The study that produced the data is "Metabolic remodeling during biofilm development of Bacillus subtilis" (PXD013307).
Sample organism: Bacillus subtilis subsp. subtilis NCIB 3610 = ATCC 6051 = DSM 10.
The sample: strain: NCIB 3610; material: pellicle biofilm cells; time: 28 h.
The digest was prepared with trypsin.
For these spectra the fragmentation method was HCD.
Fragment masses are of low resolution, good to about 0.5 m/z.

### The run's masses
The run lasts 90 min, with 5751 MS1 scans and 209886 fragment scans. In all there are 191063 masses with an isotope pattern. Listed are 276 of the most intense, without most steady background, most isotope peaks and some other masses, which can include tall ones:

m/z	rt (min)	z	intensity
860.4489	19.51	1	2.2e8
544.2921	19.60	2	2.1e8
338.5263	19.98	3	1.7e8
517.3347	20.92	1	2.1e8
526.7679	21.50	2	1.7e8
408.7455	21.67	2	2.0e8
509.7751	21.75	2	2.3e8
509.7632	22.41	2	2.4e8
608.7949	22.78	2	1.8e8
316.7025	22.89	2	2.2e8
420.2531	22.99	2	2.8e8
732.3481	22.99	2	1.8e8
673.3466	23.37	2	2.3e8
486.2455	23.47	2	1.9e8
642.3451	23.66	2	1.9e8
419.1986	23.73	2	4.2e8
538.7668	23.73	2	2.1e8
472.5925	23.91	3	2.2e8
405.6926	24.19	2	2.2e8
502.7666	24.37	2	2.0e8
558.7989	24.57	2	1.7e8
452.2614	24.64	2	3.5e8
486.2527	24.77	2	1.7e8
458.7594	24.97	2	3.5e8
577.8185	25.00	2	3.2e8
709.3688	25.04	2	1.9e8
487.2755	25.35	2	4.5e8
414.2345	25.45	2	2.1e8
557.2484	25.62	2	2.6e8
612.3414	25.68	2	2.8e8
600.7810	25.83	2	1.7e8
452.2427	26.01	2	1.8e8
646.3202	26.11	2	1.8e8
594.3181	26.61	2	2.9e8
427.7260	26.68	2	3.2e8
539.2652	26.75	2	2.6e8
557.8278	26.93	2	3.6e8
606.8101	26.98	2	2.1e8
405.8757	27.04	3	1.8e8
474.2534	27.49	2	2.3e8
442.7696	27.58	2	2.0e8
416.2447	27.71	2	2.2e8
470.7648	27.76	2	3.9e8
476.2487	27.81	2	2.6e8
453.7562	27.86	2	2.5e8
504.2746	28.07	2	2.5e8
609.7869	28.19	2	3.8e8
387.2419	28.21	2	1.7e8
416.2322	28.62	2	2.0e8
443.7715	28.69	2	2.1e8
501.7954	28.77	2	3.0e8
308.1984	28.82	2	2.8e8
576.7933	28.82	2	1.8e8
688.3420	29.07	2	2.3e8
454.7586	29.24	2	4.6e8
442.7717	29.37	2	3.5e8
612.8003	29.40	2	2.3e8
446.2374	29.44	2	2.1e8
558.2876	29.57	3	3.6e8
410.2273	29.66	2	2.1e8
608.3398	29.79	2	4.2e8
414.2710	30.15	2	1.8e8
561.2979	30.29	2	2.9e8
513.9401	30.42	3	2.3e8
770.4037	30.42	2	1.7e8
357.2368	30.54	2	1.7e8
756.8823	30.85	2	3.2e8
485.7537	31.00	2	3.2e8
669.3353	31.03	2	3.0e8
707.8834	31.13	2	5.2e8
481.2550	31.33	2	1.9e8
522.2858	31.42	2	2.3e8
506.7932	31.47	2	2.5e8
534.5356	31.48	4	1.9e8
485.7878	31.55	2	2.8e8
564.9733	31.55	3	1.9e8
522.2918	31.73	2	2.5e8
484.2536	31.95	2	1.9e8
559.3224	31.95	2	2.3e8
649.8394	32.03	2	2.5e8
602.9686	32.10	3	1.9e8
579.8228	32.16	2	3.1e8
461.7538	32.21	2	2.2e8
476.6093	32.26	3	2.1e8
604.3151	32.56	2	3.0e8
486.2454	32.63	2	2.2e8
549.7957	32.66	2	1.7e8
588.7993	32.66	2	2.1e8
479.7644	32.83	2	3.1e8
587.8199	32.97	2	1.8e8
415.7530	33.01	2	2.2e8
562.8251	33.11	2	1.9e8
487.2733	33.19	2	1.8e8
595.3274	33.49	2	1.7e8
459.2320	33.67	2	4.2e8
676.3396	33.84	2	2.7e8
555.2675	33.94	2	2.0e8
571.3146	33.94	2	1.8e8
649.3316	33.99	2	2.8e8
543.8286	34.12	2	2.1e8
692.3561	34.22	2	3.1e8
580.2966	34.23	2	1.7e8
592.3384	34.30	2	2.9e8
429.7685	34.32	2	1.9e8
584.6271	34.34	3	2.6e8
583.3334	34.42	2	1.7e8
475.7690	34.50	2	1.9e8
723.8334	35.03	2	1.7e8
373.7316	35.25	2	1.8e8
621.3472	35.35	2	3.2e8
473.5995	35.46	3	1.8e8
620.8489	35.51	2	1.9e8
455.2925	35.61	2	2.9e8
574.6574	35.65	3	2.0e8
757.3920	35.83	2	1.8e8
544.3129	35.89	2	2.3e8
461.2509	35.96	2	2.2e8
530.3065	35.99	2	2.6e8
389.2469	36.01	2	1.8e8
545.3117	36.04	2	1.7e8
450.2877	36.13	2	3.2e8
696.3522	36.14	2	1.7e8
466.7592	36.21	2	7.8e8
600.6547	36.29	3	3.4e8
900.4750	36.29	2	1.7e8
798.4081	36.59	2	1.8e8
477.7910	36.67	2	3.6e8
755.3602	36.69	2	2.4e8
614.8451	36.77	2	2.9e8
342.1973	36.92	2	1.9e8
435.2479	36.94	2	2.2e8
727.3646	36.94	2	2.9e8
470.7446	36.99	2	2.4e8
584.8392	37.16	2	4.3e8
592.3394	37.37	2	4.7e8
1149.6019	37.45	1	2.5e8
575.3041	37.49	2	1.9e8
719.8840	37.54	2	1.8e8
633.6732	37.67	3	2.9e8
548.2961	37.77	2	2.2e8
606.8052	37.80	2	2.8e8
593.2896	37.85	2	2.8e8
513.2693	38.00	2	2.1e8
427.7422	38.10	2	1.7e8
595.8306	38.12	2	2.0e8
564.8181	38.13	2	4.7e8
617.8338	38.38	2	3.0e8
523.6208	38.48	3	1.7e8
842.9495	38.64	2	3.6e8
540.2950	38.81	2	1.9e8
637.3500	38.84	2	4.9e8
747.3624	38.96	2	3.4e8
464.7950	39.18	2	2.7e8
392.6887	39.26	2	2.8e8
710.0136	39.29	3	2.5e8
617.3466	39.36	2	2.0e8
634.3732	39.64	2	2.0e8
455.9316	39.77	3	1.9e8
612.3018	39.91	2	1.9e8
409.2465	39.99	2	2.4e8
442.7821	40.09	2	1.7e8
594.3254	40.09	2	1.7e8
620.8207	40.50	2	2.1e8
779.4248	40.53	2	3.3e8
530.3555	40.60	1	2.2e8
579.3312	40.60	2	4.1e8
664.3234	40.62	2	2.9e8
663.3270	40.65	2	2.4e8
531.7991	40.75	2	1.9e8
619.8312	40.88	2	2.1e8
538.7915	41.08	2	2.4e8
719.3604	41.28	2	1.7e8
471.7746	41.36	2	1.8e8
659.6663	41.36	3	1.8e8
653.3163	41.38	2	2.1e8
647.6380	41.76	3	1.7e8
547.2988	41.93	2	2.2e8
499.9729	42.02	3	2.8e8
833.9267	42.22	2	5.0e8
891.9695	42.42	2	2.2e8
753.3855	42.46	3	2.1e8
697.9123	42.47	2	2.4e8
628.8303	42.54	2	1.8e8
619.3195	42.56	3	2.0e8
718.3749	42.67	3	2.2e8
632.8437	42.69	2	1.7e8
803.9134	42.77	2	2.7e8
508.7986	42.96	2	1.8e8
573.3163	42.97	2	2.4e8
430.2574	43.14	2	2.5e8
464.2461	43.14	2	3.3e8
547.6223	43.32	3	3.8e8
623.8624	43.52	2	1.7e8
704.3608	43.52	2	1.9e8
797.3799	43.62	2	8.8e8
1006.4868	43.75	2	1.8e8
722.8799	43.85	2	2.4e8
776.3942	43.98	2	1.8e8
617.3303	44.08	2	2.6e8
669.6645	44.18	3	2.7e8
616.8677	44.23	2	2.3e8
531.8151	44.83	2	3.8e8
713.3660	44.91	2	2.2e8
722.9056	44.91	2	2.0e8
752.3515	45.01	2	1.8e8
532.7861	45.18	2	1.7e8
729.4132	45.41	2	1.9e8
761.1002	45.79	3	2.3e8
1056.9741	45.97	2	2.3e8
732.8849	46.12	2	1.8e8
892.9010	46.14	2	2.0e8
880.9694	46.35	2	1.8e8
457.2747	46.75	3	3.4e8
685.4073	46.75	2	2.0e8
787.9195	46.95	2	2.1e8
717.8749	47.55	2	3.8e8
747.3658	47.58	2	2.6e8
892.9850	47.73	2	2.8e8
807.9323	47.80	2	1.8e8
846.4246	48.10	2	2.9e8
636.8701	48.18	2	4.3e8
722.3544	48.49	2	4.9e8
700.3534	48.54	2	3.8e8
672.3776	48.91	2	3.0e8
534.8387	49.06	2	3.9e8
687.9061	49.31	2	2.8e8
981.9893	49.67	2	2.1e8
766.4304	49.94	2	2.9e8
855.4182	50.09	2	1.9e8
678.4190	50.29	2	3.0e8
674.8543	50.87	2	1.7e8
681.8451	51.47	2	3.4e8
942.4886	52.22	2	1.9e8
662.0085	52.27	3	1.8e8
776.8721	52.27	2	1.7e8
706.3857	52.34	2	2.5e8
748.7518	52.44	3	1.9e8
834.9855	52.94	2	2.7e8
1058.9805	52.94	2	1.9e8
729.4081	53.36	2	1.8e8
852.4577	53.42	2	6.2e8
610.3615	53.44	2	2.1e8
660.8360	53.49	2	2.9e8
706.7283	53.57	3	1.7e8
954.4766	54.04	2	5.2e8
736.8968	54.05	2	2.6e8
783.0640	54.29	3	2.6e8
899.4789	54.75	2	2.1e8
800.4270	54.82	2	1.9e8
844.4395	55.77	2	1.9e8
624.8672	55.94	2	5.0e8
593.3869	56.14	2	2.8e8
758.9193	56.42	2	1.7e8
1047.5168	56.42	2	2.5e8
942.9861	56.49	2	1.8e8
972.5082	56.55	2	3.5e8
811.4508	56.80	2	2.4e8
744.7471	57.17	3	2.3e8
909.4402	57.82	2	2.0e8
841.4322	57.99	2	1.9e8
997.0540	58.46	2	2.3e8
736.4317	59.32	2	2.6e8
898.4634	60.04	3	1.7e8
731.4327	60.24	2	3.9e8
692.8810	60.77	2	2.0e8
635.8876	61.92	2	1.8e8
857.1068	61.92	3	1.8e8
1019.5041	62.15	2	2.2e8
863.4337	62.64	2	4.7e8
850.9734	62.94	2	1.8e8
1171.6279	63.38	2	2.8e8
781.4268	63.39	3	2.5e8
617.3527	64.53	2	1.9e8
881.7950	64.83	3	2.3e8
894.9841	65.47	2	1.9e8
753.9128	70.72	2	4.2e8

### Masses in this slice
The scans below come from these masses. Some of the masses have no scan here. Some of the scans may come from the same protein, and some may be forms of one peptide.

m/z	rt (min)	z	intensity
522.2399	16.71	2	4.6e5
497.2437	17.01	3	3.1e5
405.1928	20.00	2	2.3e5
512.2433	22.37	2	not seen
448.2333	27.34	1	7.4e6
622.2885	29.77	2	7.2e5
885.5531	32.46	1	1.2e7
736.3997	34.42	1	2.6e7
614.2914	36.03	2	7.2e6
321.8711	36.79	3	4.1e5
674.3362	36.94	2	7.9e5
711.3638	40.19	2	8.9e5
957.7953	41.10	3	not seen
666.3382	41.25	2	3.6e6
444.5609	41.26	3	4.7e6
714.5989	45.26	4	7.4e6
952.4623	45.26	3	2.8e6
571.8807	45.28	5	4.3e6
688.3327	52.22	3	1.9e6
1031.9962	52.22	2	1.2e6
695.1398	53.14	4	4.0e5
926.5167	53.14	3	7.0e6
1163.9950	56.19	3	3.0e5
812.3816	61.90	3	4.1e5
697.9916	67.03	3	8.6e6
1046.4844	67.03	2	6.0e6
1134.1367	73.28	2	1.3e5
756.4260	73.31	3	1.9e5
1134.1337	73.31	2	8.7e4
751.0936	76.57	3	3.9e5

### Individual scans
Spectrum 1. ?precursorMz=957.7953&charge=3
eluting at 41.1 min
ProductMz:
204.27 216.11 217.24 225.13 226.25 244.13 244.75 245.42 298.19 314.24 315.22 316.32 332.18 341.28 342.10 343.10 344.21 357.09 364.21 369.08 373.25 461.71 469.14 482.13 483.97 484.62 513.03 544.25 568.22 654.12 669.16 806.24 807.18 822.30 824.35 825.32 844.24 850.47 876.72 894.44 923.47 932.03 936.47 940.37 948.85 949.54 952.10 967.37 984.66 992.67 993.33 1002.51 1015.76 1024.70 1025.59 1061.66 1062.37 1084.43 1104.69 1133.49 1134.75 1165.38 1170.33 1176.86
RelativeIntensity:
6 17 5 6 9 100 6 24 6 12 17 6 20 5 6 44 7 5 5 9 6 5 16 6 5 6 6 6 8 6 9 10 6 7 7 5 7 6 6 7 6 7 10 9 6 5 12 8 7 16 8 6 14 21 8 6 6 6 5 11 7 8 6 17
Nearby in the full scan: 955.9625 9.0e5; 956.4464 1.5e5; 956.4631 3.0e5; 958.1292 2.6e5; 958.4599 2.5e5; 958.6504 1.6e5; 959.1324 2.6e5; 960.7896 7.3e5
Fragment assignments: y3 +QGK 332.18, y4 +H 469.14, y5 +V 568.22, y17++ 1024.70, b2 +GW 244.13, b3 +V 343.10, b8 824.35, b7-H2O 669.16, a2 216.11, a3 or y3-NH3 315.22, y21+++ or b8-H2O 806.24, prec-H2O+++ 952.10
What it could be:
  GWVLSGSHPFQFEM(+15.99)GIDRENVHQGK (0.90)
Source protein: Uncharacterized HTH-type transcriptional regulator YbfP (ybfP, O31456)

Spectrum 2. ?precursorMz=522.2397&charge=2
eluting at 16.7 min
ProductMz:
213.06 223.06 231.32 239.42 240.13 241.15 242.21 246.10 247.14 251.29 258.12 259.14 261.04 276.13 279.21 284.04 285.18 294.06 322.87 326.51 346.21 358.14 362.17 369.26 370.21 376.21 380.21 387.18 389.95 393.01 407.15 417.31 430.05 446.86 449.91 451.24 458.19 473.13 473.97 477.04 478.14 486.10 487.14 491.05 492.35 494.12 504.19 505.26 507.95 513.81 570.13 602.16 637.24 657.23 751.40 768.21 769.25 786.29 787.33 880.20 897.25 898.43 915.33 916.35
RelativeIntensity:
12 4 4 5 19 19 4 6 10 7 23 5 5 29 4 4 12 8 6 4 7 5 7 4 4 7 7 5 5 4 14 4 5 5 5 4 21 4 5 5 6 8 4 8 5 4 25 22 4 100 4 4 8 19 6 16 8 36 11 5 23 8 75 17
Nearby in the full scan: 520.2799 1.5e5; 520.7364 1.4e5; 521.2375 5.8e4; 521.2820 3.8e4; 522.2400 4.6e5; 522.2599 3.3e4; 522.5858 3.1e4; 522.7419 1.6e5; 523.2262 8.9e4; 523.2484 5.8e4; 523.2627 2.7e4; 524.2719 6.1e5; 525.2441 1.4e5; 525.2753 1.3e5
Fragment assignments: y2 +EK 276.13, y3 +M 407.15, y4 +Y 570.13, y5 +S 657.23, y6 +E 786.29, y7 +E 915.33, y7++ 458.19, b2 +KE 258.12, b3 +E 387.18, b5 +SY 637.24, b6 +M 768.21, b7 +E 897.25, b2-H2O 240.13, b2-NH3 241.15, b7-NH3 880.20, y6 M+1 787.33, b7 M+1 898.43, y7 M+1 916.35
What it could be:
  KEESYMEK (0.99)
Source protein: Uncharacterized HTH-type transcriptional regulator YbfP (ybfP, O31456)

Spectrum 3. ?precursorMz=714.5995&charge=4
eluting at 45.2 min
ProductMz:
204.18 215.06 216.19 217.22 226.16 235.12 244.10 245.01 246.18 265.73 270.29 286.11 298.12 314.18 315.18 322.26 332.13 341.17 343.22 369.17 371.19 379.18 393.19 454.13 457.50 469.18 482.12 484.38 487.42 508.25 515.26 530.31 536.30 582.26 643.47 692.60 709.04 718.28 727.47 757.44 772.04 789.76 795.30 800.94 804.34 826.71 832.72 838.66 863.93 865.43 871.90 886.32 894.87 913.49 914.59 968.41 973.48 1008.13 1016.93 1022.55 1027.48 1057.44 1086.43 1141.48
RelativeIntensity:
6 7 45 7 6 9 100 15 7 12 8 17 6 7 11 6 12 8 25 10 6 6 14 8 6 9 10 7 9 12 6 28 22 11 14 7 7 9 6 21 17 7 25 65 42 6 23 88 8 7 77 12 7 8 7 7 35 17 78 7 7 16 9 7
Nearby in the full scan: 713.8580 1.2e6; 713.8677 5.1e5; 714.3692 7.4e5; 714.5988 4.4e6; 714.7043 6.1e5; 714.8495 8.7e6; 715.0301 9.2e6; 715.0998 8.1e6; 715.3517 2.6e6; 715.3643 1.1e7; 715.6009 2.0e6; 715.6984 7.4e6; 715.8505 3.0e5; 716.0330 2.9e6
Compared with scan 1, the neutral mass is about 16.00 Da lighter. The peaks in common include scan 1's b2, b3, y3 and y4. Shifted by that mass, divided by the ion's charge: scan 1's y17++ to 1016.93.
Fragment assignments: y2 +GK 204.18, y3 +Q 332.13, y4 +H 469.18, y4++ 235.12, y8++ 484.38, y12++ 692.60, y17++ 1016.93, y20+++ +GSH 772.04, y21+++ +S 800.94, y22+++ +L 838.66, y23+++ +V 871.90, b2 +GW 244.10, b3 +V 343.22, y3-H2O 314.18, b2-H2O 226.16, b6-H2O 582.26, a2 216.19, a5 515.26, a3 or y3-NH3 315.18
What it could be:
  GWVLSGSHPFQFEMGIDRENVHQGK (0.99)
Source protein: Uncharacterized HTH-type transcriptional regulator YbfP (ybfP, O31456)

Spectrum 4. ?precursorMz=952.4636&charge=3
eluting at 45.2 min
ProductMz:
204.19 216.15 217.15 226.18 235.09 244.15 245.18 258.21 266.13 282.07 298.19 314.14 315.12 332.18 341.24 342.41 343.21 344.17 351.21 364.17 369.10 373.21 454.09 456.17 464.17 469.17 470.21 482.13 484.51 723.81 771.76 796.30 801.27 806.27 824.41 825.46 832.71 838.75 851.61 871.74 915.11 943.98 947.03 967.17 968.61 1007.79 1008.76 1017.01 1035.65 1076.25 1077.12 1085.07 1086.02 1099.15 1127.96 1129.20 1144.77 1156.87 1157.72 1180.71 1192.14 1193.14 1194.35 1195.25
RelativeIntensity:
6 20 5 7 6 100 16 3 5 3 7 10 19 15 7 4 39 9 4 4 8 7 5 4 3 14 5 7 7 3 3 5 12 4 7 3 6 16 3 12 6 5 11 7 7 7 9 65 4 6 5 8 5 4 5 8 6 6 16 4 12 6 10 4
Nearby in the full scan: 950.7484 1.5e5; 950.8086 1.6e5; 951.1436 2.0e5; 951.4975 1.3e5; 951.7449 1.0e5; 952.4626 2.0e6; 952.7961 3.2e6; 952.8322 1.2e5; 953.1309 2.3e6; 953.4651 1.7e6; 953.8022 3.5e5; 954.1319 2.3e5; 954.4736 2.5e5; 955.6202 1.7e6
Same neutral mass as scan 3, in a different charge state and at about the same time. The peaks in common include scan 3's b2, b3, y2, y3, y4, y4++, y22+++ and y23+++.
Fragment assignments: y2 +GK 204.19, y3 +Q 332.18, y4 +H 469.17, y4++ 235.09, y18++ 1085.07, y22+++ 838.75, y23+++ +V 871.74, b2 +GW 244.15, b3 +V 343.21, b4 +L 456.17, b8 824.41, b20++ 1144.77, b21++ +V 1194.35, y3-H2O 314.14, a2 216.15, y3-NH3 or a3 315.12, y4 M+1 470.21, b8 M+1 825.46
What it could be:
  GWVLSGSHPFQFEMGIDRENVHQGK (0.99)
Source protein: Uncharacterized HTH-type transcriptional regulator YbfP (ybfP, O31456)

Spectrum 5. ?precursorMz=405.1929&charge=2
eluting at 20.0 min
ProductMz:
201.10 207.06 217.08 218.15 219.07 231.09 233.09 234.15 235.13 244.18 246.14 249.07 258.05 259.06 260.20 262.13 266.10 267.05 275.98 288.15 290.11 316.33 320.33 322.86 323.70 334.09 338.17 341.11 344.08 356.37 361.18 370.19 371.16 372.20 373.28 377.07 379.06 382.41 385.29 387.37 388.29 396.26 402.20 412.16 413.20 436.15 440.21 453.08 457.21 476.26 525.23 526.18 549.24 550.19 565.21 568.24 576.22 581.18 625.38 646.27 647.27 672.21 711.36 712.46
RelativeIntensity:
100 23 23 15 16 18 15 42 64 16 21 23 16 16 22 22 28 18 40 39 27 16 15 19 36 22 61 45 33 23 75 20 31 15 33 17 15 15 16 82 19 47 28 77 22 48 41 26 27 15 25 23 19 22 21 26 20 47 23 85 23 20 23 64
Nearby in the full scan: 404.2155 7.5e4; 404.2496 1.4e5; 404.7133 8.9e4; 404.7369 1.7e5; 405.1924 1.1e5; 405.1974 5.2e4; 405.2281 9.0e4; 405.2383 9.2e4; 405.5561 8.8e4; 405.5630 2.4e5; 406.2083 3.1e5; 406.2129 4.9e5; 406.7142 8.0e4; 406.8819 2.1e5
Fragment assignments: none made
What it could be: unknown

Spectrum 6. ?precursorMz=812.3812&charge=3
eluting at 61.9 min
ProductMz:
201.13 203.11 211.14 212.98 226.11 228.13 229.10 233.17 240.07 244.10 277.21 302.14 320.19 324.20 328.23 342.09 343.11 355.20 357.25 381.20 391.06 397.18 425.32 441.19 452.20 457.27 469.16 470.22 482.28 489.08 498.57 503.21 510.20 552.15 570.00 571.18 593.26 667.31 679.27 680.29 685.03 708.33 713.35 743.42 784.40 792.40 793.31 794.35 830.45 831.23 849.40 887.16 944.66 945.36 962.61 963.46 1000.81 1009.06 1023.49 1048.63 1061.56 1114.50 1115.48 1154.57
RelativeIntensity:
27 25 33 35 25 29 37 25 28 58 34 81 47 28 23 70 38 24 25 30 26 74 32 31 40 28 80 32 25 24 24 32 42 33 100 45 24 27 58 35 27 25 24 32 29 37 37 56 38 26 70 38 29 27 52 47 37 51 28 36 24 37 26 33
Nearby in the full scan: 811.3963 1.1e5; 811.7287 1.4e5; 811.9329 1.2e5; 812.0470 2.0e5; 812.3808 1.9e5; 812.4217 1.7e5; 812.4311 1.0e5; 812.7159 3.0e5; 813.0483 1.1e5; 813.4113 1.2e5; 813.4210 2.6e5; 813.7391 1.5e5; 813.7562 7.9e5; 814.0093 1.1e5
Fragment assignments: y4 489.08, y8 1023.49, y9 +M 1154.57, y14++ 830.45, y15++ +I 887.16, y16++ +D 944.66, b3 +STM 320.19
What it could be:
  STMVQDIGEFATMMQQFKADR as its M+1 isotope (0.80)
Source protein: Uncharacterized HTH-type transcriptional regulator YbfP (ybfP, O31456), if the peptide is right

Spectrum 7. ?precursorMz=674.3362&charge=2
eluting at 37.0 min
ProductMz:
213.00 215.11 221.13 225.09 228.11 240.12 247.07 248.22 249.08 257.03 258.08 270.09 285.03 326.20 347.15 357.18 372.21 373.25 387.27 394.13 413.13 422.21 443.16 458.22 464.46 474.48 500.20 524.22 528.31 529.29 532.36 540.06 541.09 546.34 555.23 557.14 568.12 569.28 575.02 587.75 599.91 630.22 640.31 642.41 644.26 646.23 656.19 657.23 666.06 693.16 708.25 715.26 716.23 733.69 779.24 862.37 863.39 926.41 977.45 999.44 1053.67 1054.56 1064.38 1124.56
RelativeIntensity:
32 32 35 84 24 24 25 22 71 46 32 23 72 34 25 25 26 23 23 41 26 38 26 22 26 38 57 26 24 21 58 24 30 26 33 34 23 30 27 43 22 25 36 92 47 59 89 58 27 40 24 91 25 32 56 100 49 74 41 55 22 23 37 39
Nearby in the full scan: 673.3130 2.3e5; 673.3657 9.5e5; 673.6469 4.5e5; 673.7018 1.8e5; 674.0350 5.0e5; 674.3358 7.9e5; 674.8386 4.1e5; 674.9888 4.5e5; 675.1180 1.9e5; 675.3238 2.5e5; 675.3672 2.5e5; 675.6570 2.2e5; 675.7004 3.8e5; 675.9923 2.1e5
Fragment assignments: y5 708.25, y6 +A 779.24, y7 +F 926.41, y8++ +H 532.36, b3 +GVQ 285.03, b4 +H 422.21, b5 +F 569.28, b6 +A 640.31, a3 257.03, prec-NH3++ 666.06
What it could be:
  GVQHFASLWM(+15.99)R (0.98)
Source protein: Uncharacterized HTH-type transcriptional regulator YbfP (ybfP, O31456)

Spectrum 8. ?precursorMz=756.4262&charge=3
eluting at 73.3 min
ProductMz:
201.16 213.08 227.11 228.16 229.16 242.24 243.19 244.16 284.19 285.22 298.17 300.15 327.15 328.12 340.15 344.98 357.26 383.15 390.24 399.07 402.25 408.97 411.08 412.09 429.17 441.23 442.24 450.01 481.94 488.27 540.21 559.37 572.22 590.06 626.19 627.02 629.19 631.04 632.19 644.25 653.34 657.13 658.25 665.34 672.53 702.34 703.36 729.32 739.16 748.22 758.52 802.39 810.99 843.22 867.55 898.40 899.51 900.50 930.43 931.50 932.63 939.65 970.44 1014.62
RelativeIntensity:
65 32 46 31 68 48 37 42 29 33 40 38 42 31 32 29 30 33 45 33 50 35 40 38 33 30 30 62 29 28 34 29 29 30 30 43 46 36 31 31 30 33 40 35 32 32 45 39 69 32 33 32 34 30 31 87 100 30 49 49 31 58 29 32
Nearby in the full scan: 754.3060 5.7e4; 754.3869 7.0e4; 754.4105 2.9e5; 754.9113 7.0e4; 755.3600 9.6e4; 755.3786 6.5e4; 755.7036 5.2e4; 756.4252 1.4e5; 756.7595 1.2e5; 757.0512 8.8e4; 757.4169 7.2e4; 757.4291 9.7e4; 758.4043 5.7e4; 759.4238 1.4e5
Fragment assignments: y4 488.27, y6 +AI 672.53, y8 +PE 898.40, y17++ 939.65, b3 +M(+15.99)EL 390.24, b6 +QLA 702.34, b8 +LD 930.43, b10++ +LV 572.22, b11++ +N 629.19
What it could be:
  M(+15.99)ELQLALDLVNIPEAIELVK (0.90)
Source protein: 3-hexulose-6-phosphate synthase (hxlA, P42405)

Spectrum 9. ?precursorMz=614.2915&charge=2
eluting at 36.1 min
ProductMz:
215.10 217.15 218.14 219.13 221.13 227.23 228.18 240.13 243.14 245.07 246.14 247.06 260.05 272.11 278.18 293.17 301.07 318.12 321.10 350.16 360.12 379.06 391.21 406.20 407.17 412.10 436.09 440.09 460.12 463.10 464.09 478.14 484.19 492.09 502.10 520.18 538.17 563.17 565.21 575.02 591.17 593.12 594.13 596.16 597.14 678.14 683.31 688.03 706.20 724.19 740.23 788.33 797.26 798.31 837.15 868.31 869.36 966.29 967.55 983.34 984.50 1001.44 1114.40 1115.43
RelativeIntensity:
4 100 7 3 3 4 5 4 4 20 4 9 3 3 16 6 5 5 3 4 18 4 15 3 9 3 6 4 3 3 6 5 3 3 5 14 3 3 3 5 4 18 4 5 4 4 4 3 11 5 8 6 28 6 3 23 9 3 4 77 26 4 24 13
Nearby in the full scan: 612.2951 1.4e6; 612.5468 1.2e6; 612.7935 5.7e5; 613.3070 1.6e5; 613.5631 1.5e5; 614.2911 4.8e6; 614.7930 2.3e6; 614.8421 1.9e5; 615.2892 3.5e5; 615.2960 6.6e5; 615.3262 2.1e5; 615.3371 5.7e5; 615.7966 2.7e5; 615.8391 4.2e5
Fragment assignments: y2 +MK 278.18, y3 +I 391.21, y4 +E 520.18, y5 +Y 683.31, y6 +G 740.23, y7 +G 797.26, y8 +A 868.31, y9 +D 983.34, y10 +M 1114.40, b2 +IM 245.07, b3 +D 360.12, y2-H2O 260.05, y4-H2O 502.10, y9-NH3 966.29, a2 217.15, a5 460.12, y7 M+1 798.31, y8 M+1 869.36, y9 M+1 984.50, y10 M+1 1115.43
What it could be:
  IMDAGGYEIMK (0.99)
Source protein: 3-hexulose-6-phosphate synthase (hxlA, P42405)

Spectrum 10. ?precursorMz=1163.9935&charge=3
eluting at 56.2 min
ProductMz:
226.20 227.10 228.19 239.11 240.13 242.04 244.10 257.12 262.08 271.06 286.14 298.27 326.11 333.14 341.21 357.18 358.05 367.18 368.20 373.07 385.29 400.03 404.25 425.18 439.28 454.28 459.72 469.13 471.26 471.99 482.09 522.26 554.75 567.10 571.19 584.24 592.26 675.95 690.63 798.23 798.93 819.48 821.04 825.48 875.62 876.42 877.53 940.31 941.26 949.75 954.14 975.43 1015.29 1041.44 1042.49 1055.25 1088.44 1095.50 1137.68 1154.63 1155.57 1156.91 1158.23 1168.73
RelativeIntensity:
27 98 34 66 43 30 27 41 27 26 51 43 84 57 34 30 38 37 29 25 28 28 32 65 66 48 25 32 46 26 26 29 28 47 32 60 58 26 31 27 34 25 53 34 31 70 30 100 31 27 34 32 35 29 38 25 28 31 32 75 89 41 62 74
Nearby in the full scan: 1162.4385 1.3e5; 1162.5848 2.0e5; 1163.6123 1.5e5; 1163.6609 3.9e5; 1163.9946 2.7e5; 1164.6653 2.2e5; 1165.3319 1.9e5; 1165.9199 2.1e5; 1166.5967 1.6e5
Fragment assignments: y2 +DK 262.08, y3 +A 333.14, y4 +A 404.25, y6 +TS 592.26, y9 +GGI 819.48, y10 +G 876.42, y11 +V 975.43, y12 +I 1088.44, y17++ 821.04, y21++ 1055.25, b3 +TAI 286.14, b4 +A 357.18, b6 +GG 471.26, b7 +I 584.24, b9 +KL 825.48, b11 +DT 1041.44, b12 +L 1154.63, y2-H2O 244.10, y10 M+1 877.53
What it could be:
  TAIAGGIKLDTLPEVIQQKPDLVIVGGGITSAADK as its M+1 isotope (0.60)
  TAIAGGIKLDTLPEVIQ(+0.98)QKPDLVIVGGGITSAADK (0.20)
  TAIAGGIKLDTLPEVIQQ(+0.98)KPDLVIVGGGITSAADK (0.15)
Source protein: 3-hexulose-6-phosphate synthase (hxlA, P42405)

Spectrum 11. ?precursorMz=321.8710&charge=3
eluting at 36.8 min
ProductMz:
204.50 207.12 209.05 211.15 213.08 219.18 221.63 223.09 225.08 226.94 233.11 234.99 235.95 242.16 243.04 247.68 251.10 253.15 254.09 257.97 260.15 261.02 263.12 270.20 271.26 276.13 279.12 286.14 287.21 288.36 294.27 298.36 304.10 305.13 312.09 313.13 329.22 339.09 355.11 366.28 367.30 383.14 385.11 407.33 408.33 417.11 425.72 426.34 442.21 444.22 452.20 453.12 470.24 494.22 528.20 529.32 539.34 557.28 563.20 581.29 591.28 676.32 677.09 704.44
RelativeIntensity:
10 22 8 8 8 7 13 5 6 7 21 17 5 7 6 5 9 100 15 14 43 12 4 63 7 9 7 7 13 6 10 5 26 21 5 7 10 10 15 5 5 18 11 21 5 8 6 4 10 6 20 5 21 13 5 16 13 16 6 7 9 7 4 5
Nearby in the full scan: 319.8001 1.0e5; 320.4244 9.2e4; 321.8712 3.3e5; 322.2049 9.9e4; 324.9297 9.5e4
Fragment assignments: y2 +IK 260.15, y3 +F 407.33, y4 +S 494.22, y4++ 247.68, y5 +S 581.29, y7++ +RL 425.72, b2 +LR 270.20, b3 +L 383.14, b4 +S 470.24, b5 +S 557.28, b5++ 279.12, b6 +F 704.44, b2-NH3 253.15, b4-H2O 452.20, y3 M+1 408.33, b4-H2O M+1 453.12
What it could be:
  LRLSSFIK (0.99)
Source protein: Uncharacterized HTH-type transcriptional regulator YbfP (ybfP, O31456)

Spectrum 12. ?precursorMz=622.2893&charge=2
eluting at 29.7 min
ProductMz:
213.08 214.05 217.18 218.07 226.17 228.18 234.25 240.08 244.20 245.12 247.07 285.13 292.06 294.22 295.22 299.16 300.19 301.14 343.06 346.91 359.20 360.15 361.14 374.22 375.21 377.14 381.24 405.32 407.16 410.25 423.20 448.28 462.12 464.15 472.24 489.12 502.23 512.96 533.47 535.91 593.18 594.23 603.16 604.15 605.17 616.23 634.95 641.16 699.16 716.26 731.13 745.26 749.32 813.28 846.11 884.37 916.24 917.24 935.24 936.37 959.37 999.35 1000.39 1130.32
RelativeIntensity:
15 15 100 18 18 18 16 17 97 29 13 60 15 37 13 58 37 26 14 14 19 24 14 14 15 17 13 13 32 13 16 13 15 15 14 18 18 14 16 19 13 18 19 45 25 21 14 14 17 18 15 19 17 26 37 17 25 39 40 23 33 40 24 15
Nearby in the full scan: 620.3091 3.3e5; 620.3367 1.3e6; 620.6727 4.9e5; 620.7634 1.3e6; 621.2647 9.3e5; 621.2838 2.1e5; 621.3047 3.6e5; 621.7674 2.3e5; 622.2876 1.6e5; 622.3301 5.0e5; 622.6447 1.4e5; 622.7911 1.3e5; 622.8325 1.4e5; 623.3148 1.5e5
Relative to scan 9, the neutral mass is about 16.00 Da heavier. Shared peaks include scan 9's b3. Shifted by that mass: scan 9's y2 to 294.22, y3 to 407.16, y5 to 699.16, y7 to 813.28, y8 to 884.37.
Fragment assignments: y2 +M(+15.99)K 294.22, y3 +I 407.16, y5 +YE 699.16, y7 +GG 813.28, y8 +A 884.37, y9 +D 999.35, y10 +M 1130.32, b3 +IMD 360.15, a2 217.18, y9 M+1 1000.39
What it could be:
  IMDAGGYEIM(+15.99)K (0.99)
Source protein: 3-hexulose-6-phosphate synthase (hxlA, P42405)

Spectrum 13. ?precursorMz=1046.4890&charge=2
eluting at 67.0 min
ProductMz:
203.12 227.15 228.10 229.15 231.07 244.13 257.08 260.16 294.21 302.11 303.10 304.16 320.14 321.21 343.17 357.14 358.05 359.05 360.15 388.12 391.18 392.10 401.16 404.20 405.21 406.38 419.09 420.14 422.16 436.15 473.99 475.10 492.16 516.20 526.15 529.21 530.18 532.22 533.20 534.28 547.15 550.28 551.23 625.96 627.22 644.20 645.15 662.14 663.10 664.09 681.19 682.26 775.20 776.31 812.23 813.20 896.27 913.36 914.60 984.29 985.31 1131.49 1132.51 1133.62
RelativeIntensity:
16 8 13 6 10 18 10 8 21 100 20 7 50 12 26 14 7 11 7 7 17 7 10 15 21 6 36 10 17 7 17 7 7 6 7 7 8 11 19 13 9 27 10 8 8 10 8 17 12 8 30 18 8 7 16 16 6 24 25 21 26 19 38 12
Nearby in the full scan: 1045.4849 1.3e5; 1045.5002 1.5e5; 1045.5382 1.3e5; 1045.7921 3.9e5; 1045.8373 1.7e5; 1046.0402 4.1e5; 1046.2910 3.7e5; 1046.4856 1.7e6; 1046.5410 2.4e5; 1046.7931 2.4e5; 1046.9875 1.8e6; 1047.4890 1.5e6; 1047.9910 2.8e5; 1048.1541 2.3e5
Fragment assignments: y2 +FK 294.21, y3 +Q 422.16, y4 +Q 550.28, y5 +M 681.19, y6 +M 812.23, y7 +T 913.36, y8 +A 984.29, y9 +F 1131.49, b3 +STM 320.14, b4 +V 419.09, b5 +Q 547.15, b6 +D 662.14, b7 +I 775.20, y3-H2O 404.20, y3-NH3 405.21, y4-H2O 532.22, y4-NH3 533.20, y7-NH3 896.27, b3-H2O 302.11, b4-H2O 401.16, b5-H2O 529.21, b5-NH3 530.18, b6-H2O 644.20, a4 391.18, y3-NH3 M+1 406.38, b4 M+1 420.14, y4 M+1 551.23
What it could be:
  STMVQDIGEFATMMQQFK (0.90)
Source protein: Uncharacterized HTH-type transcriptional regulator YbfP (ybfP, O31456)

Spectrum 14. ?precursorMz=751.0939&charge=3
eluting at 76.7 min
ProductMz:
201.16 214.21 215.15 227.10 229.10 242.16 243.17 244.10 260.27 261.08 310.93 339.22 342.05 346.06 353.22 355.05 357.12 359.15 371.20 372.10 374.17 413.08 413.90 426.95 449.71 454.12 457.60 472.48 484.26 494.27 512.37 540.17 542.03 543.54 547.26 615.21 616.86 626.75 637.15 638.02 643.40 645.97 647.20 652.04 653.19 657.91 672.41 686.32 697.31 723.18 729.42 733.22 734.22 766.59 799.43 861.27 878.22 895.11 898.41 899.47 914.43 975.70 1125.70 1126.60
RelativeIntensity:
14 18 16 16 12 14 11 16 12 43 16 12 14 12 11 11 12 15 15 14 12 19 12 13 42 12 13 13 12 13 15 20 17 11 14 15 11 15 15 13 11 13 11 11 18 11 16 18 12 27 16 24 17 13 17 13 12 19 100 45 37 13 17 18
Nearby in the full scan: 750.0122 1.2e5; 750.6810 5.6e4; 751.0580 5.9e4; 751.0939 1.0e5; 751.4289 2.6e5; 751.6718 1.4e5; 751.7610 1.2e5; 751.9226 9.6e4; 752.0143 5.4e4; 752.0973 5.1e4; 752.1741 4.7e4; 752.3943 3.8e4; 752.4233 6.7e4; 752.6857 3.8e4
Relative to scan 8, the neutral mass is about 16.00 Da lighter. Shared peaks include that scan's y6 and y8. Moved by the same mass: scan 8's b3 to 374.17, b6 to 686.32, b8 to 914.43.
Fragment assignments: y3 +LVK 359.15, y6 +AIE 672.41, y8 +PE 898.41, y8++ 449.71, y10 +NI 1125.70, b2 +ME 261.08, b3 +L 374.17, b5 +QL 615.21, b6 +A 686.32, b7 +L 799.43, b8 +D 914.43, b10 +LV 1126.60, y2-NH3 229.10, y8 M+1 899.47
What it could be:
  MELQLALDLVNIPEAIELVK (0.98)
Source protein: 3-hexulose-6-phosphate synthase (hxlA, P42405)

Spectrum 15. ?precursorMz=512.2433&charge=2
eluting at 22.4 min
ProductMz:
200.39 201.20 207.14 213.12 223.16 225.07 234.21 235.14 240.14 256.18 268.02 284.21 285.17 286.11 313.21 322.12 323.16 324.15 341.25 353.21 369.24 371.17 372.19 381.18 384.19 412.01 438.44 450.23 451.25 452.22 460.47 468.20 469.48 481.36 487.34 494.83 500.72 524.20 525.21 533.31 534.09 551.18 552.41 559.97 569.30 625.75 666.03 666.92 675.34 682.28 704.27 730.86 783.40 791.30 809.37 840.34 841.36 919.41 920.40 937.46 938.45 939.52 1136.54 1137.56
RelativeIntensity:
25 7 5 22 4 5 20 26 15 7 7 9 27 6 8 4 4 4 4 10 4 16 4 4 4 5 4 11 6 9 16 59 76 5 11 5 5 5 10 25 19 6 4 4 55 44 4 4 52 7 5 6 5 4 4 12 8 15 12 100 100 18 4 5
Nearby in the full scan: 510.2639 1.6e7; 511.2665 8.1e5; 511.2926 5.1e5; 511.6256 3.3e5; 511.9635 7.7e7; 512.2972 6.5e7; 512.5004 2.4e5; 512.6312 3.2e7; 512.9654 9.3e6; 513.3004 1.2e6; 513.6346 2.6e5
Fragment assignments: none made
What it could be: unassigned

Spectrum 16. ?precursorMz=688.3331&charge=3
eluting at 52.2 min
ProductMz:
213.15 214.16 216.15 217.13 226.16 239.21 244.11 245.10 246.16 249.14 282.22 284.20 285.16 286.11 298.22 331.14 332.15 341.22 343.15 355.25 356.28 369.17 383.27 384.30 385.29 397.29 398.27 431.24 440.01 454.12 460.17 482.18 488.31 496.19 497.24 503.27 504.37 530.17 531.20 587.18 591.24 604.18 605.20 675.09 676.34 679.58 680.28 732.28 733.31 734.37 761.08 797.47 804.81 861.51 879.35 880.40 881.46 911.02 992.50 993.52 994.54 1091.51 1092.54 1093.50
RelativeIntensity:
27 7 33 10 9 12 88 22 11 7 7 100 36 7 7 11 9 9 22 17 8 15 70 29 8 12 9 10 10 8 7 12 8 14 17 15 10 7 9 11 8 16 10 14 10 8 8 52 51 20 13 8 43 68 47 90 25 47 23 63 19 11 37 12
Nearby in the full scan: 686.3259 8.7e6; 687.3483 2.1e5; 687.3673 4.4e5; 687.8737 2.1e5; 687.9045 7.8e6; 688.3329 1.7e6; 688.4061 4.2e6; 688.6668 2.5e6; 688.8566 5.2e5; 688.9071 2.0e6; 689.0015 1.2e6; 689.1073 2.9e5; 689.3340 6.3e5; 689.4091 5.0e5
Fragment assignments: y4 460.17, y5 +M 591.24, y12++ 732.28, y13++ +G 761.08, y14++ +S 804.81, b2 +GW 244.11, b3 +V 343.15, b2-H2O 226.16, a2 216.15
What it could be:
  GWVLSGSHPFQFEMGIDR (0.90)
Source protein: Uncharacterized HTH-type transcriptional regulator YbfP (ybfP, O31456)

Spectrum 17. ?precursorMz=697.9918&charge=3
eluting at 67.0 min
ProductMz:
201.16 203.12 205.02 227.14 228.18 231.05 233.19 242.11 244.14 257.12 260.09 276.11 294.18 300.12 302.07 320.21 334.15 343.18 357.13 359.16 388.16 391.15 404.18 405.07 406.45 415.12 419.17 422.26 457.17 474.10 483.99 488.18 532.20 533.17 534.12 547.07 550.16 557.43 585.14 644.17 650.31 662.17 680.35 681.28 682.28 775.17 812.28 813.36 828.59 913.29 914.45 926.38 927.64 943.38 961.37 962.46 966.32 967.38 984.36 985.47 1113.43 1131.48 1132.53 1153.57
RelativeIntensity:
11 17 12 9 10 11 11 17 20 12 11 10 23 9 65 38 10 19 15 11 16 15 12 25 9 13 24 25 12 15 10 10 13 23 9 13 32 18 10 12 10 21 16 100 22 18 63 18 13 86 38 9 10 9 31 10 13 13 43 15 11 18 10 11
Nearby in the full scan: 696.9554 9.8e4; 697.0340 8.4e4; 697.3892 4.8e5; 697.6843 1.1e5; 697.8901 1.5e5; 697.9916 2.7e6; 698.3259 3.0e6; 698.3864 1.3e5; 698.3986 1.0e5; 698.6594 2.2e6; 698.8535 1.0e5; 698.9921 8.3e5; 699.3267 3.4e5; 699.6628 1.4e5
Same neutral mass as scan 13, at another charge and at about the same time. Recurring here: that scan's y2, y3, y4, y5, y6, y7, y8 and y9.
Fragment assignments: y2 +FK 294.18, y3 +Q 422.26, y4 +Q 550.16, y5 +M 681.28, y6 +M 812.28, y7 +T 913.29, y7++ 457.17, y8 +A 984.36, y9 +F 1131.48, b3 +STM 320.21, b4 +V 419.17, b5 +Q 547.07, b6 +D 662.17, b7 +I 775.17, b9 +GE 961.37, y3-H2O 404.18, y4-H2O 532.20, y4-NH3 533.17, y8-H2O 966.32, y8-NH3 967.38, b3-H2O 302.07, b6-H2O 644.17, y2-H2O or y4++ 276.11, b9-H2O or y16-H2O++ 943.38, y4-NH3 M+1 534.12, y5 M+1 682.28, y6 M+1 813.36, y7 M+1 914.45, b9 M+1 962.46, y8 M+1 985.47, y9 M+1 1132.53
What it could be:
  STMVQDIGEFATMMQQFK (0.99)
Source protein: Uncharacterized HTH-type transcriptional regulator YbfP (ybfP, O31456)

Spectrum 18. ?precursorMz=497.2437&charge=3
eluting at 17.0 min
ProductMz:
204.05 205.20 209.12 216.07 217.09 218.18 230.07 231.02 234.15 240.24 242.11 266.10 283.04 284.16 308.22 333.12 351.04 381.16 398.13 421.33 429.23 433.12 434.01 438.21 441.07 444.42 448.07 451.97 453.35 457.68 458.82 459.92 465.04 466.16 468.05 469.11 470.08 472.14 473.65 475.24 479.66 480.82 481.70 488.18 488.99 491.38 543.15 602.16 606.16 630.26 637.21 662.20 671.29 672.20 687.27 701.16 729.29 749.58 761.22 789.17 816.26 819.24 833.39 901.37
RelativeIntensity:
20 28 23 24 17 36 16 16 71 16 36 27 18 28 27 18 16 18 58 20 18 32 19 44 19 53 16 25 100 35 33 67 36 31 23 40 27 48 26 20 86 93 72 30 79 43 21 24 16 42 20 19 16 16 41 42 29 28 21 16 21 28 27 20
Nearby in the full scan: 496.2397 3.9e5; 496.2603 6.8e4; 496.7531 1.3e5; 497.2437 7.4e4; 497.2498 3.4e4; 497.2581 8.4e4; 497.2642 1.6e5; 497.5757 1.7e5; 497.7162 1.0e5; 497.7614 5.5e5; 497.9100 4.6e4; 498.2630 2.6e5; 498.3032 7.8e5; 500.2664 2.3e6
Fragment assignments: none made
What it could be: unknown

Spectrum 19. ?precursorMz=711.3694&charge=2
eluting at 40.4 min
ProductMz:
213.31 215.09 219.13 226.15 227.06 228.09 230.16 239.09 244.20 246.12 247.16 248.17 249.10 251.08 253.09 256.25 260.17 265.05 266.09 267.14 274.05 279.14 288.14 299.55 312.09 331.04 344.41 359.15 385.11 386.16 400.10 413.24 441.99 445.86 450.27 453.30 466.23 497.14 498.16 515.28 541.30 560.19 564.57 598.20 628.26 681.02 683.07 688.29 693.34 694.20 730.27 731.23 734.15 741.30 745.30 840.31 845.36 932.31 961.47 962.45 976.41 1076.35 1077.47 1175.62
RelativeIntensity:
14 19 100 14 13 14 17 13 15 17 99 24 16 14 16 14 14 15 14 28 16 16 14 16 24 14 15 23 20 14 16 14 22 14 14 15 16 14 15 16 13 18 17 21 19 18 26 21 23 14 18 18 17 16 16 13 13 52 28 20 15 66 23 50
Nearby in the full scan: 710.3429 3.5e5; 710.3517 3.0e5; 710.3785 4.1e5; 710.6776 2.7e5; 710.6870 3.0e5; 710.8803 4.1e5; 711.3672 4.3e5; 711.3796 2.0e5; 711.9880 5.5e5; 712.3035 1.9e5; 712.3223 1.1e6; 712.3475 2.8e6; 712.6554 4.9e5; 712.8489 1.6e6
Fragment assignments: y2 +VK 246.12, y6 688.29, y7 +G 745.30, y8++ +H 441.99, b7 734.15, b9 +IE 976.41, y2-H2O 228.09, b3-NH3 279.14
What it could be:
  (-17.03)-QIADEHGIELSVK (0.55)
Source protein: Sensor histidine kinase YkoH (ykoH, O34638), if the peptide is right

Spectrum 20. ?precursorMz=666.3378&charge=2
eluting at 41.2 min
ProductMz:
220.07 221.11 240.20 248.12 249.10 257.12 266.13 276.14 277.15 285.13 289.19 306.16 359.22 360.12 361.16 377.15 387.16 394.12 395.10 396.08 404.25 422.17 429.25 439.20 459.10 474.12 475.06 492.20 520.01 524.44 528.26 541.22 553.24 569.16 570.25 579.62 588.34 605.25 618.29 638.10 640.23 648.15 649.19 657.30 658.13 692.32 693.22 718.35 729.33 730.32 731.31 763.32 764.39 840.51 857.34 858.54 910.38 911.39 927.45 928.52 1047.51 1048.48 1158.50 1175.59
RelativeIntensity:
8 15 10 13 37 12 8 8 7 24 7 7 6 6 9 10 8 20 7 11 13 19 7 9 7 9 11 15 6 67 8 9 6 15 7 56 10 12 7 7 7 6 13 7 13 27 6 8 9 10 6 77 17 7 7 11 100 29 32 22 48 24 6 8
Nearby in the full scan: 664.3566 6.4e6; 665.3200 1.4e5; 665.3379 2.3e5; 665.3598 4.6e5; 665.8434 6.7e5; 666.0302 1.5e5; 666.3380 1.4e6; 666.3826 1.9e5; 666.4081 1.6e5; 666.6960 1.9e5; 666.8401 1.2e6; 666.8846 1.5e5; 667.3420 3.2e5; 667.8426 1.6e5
Compared with scan 7, the neutral mass is about 16.00 Da lighter. Shared peaks include scan 7's b3, b4, b5 and b6. Shifted by that mass, divided by the ion's charge: that scan's y5 to 692.32, y6 to 763.32, y7 to 910.38, y8++ to 524.44.
Fragment assignments: y2 +MR 306.16, y3 +W 492.20, y4 +L 605.25, y5 +S 692.32, y6 +A 763.32, y7 +F 910.38, y8 +H 1047.51, y8++ 524.44, y9 +Q 1175.59, b3 +GVQ 285.13, b4 +H 422.17, b5 +F 569.16, b6 +A 640.23, b8 +SL 840.51, y2-NH3 289.19, y3-H2O 474.12, y9-NH3 1158.50, b4-H2O 404.25, a3 257.12, a4 394.12, a5 541.22, y9++ or y4-NH3 588.34, prec-H2O++ 657.30, b5 M+1 570.25, y5 M+1 693.22, y6 M+1 764.39, y7 M+1 911.39, y8 M+1 1048.48
What it could be:
  GVQHFASLWMR (0.99)
Source protein: Uncharacterized HTH-type transcriptional regulator YbfP (ybfP, O31456)

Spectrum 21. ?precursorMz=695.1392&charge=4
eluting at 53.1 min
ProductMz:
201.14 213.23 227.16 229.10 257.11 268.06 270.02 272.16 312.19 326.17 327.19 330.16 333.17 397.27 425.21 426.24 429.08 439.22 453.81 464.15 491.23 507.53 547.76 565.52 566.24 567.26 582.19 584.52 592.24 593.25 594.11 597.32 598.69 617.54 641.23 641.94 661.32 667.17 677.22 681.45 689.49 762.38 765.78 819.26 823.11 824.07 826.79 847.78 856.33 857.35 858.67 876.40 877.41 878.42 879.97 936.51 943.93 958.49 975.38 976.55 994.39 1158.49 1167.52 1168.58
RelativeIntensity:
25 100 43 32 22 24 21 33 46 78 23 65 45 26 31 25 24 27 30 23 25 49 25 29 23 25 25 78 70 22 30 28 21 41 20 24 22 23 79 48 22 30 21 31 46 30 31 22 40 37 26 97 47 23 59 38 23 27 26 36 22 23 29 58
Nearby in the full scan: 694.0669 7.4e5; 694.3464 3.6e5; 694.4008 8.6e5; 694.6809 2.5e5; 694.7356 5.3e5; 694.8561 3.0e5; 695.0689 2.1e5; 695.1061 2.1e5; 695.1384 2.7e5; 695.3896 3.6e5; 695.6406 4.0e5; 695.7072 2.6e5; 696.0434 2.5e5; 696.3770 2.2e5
Fragment assignments: y3 +ADK 333.17, y5 +SA 491.23, y6 +T 592.24, y8 +GI 762.38, y9 +G 819.26, y10 +G 876.40, y11 +V 975.38, y17+++ 547.76, y23++ 1168.58, b2 +LD 229.10, b3 +T 330.16, y11-NH3 958.49, y14-H2O++ 641.94, b4-H2O 425.21, a2 201.14, y6 M+1 593.25, y10 M+1 877.41
What it could be:
  LDTLPEVIQQKPDLVIVGGGITSAADK (0.99)
Source protein: 3-hexulose-6-phosphate synthase (hxlA, P42405)

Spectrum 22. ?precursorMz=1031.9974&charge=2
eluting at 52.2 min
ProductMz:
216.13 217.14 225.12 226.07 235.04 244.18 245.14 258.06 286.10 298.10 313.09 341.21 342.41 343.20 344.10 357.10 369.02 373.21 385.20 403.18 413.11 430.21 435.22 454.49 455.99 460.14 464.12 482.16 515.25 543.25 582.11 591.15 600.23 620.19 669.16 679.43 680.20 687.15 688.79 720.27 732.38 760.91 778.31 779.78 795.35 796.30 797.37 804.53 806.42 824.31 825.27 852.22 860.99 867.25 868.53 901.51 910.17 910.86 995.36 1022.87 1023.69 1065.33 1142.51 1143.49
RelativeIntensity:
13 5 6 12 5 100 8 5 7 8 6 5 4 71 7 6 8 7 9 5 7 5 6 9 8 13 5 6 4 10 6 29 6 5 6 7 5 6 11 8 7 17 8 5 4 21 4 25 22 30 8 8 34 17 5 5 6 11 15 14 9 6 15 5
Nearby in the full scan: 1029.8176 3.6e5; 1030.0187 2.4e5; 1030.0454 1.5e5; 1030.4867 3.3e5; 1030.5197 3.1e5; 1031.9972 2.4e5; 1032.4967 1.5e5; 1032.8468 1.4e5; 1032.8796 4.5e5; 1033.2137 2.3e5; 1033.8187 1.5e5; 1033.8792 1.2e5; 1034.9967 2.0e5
Same neutral mass as scan 16, in a different charge state and at about the same time. Recurring here: that scan's b2, b3, y4, y5, y12++, y13++ and y14++.
Fragment assignments: y3 +IDR 403.18, y4 +G 460.14, y5 +M 591.15, y6 +E 720.27, y7 +F 867.25, y8 +Q 995.36, y9 +F 1142.51, y10++ +P 620.19, y11++ +H 688.79, y12++ +S 732.38, y13++ +G 760.91, y14++ +S 804.53, y15++ +L 860.99, y16++ +V 910.86, b2 +GW 244.18, b3 +V 343.20, b5 +LS 543.25, b6 +G 600.23, b7 +S 687.15, b8 +H 824.31, y3-H2O 385.20, b2-H2O 226.07, b8-H2O 806.42, a2 216.13, a5 515.25, a8 796.30, prec-H2O++ 1022.87, b8 M+1 825.27, y9 M+1 1143.49
What it could be:
  GWVLSGSHPFQFEMGIDR (0.99)
Source protein: Uncharacterized HTH-type transcriptional regulator YbfP (ybfP, O31456)

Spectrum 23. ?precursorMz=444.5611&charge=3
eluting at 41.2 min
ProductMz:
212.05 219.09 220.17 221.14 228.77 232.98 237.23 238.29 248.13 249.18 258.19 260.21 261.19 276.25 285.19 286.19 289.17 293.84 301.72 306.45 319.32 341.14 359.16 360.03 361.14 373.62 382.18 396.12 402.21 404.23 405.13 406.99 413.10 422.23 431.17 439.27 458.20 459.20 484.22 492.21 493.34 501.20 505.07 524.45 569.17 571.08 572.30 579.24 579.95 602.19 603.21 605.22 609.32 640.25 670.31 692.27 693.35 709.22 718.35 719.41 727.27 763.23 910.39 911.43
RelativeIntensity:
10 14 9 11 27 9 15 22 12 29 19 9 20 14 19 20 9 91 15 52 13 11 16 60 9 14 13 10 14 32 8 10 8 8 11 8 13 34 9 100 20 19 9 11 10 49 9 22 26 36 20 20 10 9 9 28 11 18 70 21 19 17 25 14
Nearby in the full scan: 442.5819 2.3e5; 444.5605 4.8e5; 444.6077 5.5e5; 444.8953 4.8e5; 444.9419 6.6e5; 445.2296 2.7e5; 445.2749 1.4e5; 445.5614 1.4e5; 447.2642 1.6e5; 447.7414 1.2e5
The same neutral mass as scan 20, in a different charge state and at about the same time. Shared peaks include scan 20's b4, b5, b6, y3, y4, y5, y7 and y8++.
Fragment assignments: y3 +WMR 492.21, y4 +L 605.22, y5 +S 692.27, y6++ +A 382.18, y7 +F 910.39, y8++ +H 524.45, b4 422.23, b5 +F 569.17, b6 +A 640.25, b7 +S 727.27, b4-H2O 404.23, b5++ or b3 285.19, b10++ or y9-H2O++ 579.24, y3 M+1 493.34, y5 M+1 693.35, y7 M+1 911.43
What it could be:
  GVQHFASLWMR (0.99)
Source protein: Uncharacterized HTH-type transcriptional regulator YbfP (ybfP, O31456)

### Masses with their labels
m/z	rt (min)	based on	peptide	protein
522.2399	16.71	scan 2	KEESYMEK	ybfP
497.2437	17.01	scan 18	not assigned	-
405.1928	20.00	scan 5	not assigned	-
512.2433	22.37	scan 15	not assigned	-
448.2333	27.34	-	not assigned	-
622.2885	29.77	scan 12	IMDAGGYEIM(+15.99)K	hxlA
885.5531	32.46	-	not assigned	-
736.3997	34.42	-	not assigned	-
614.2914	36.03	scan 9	IMDAGGYEIMK	hxlA
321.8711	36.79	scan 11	LRLSSFIK	ybfP
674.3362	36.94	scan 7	GVQHFASLWM(+15.99)R	ybfP
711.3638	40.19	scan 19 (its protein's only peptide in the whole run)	(-17.03)-QIADEHGIELSVK (uncertain)	ykoH, if the peptide is right (rests on one peptide)
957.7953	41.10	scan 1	GWVLSGSHPFQFEM(+15.99)GIDRENVHQGK	ybfP
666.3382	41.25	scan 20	GVQHFASLWMR	ybfP
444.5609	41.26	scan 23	GVQHFASLWMR	ybfP
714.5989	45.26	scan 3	GWVLSGSHPFQFEMGIDRENVHQGK	ybfP
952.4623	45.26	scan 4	GWVLSGSHPFQFEMGIDRENVHQGK	ybfP
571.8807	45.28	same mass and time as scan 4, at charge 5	GWVLSGSHPFQFEMGIDRENVHQGK	ybfP
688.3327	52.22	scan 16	GWVLSGSHPFQFEMGIDR	ybfP
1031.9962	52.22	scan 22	GWVLSGSHPFQFEMGIDR	ybfP
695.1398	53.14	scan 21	LDTLPEVIQQKPDLVIVGGGITSAADK	hxlA
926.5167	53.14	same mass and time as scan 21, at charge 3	LDTLPEVIQQKPDLVIVGGGITSAADK	hxlA
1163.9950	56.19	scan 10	TAIAGGIKLDTLPEVIQQKPDLVIVGGGITSAADK as its M+1 isotope (uncertain)	hxlA
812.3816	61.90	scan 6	STMVQDIGEFATMMQQFKADR as its M+1 isotope (uncertain)	ybfP, if the peptide is right
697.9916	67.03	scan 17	STMVQDIGEFATMMQQFK	ybfP
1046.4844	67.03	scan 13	STMVQDIGEFATMMQQFK	ybfP
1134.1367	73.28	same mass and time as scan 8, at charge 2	M(+15.99)ELQLALDLVNIPEAIELVK	hxlA
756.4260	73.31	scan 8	M(+15.99)ELQLALDLVNIPEAIELVK	hxlA
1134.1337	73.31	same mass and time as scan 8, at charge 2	M(+15.99)ELQLALDLVNIPEAIELVK	hxlA
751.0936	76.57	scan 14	MELQLALDLVNIPEAIELVK	hxlA

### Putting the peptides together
- Scans 1, 2, 3, 4, 7, 11, 13, 16, 17, 20, 22 and 23: 6 peptides of Uncharacterized HTH-type transcriptional regulator YbfP (ybfP, O31456). These scans cover residues 114-121, 125-149, 156-173, 182-189 and 192-202 of its 295 residues. Scan 6 may belong here too.
- Scans 8, 9, 10, 12, 14 and 21: 4 peptides of 3-hexulose-6-phosphate synthase (hxlA, P42405). These scans cover residues 1-20, 62-72 and 162-196 of its 210 residues.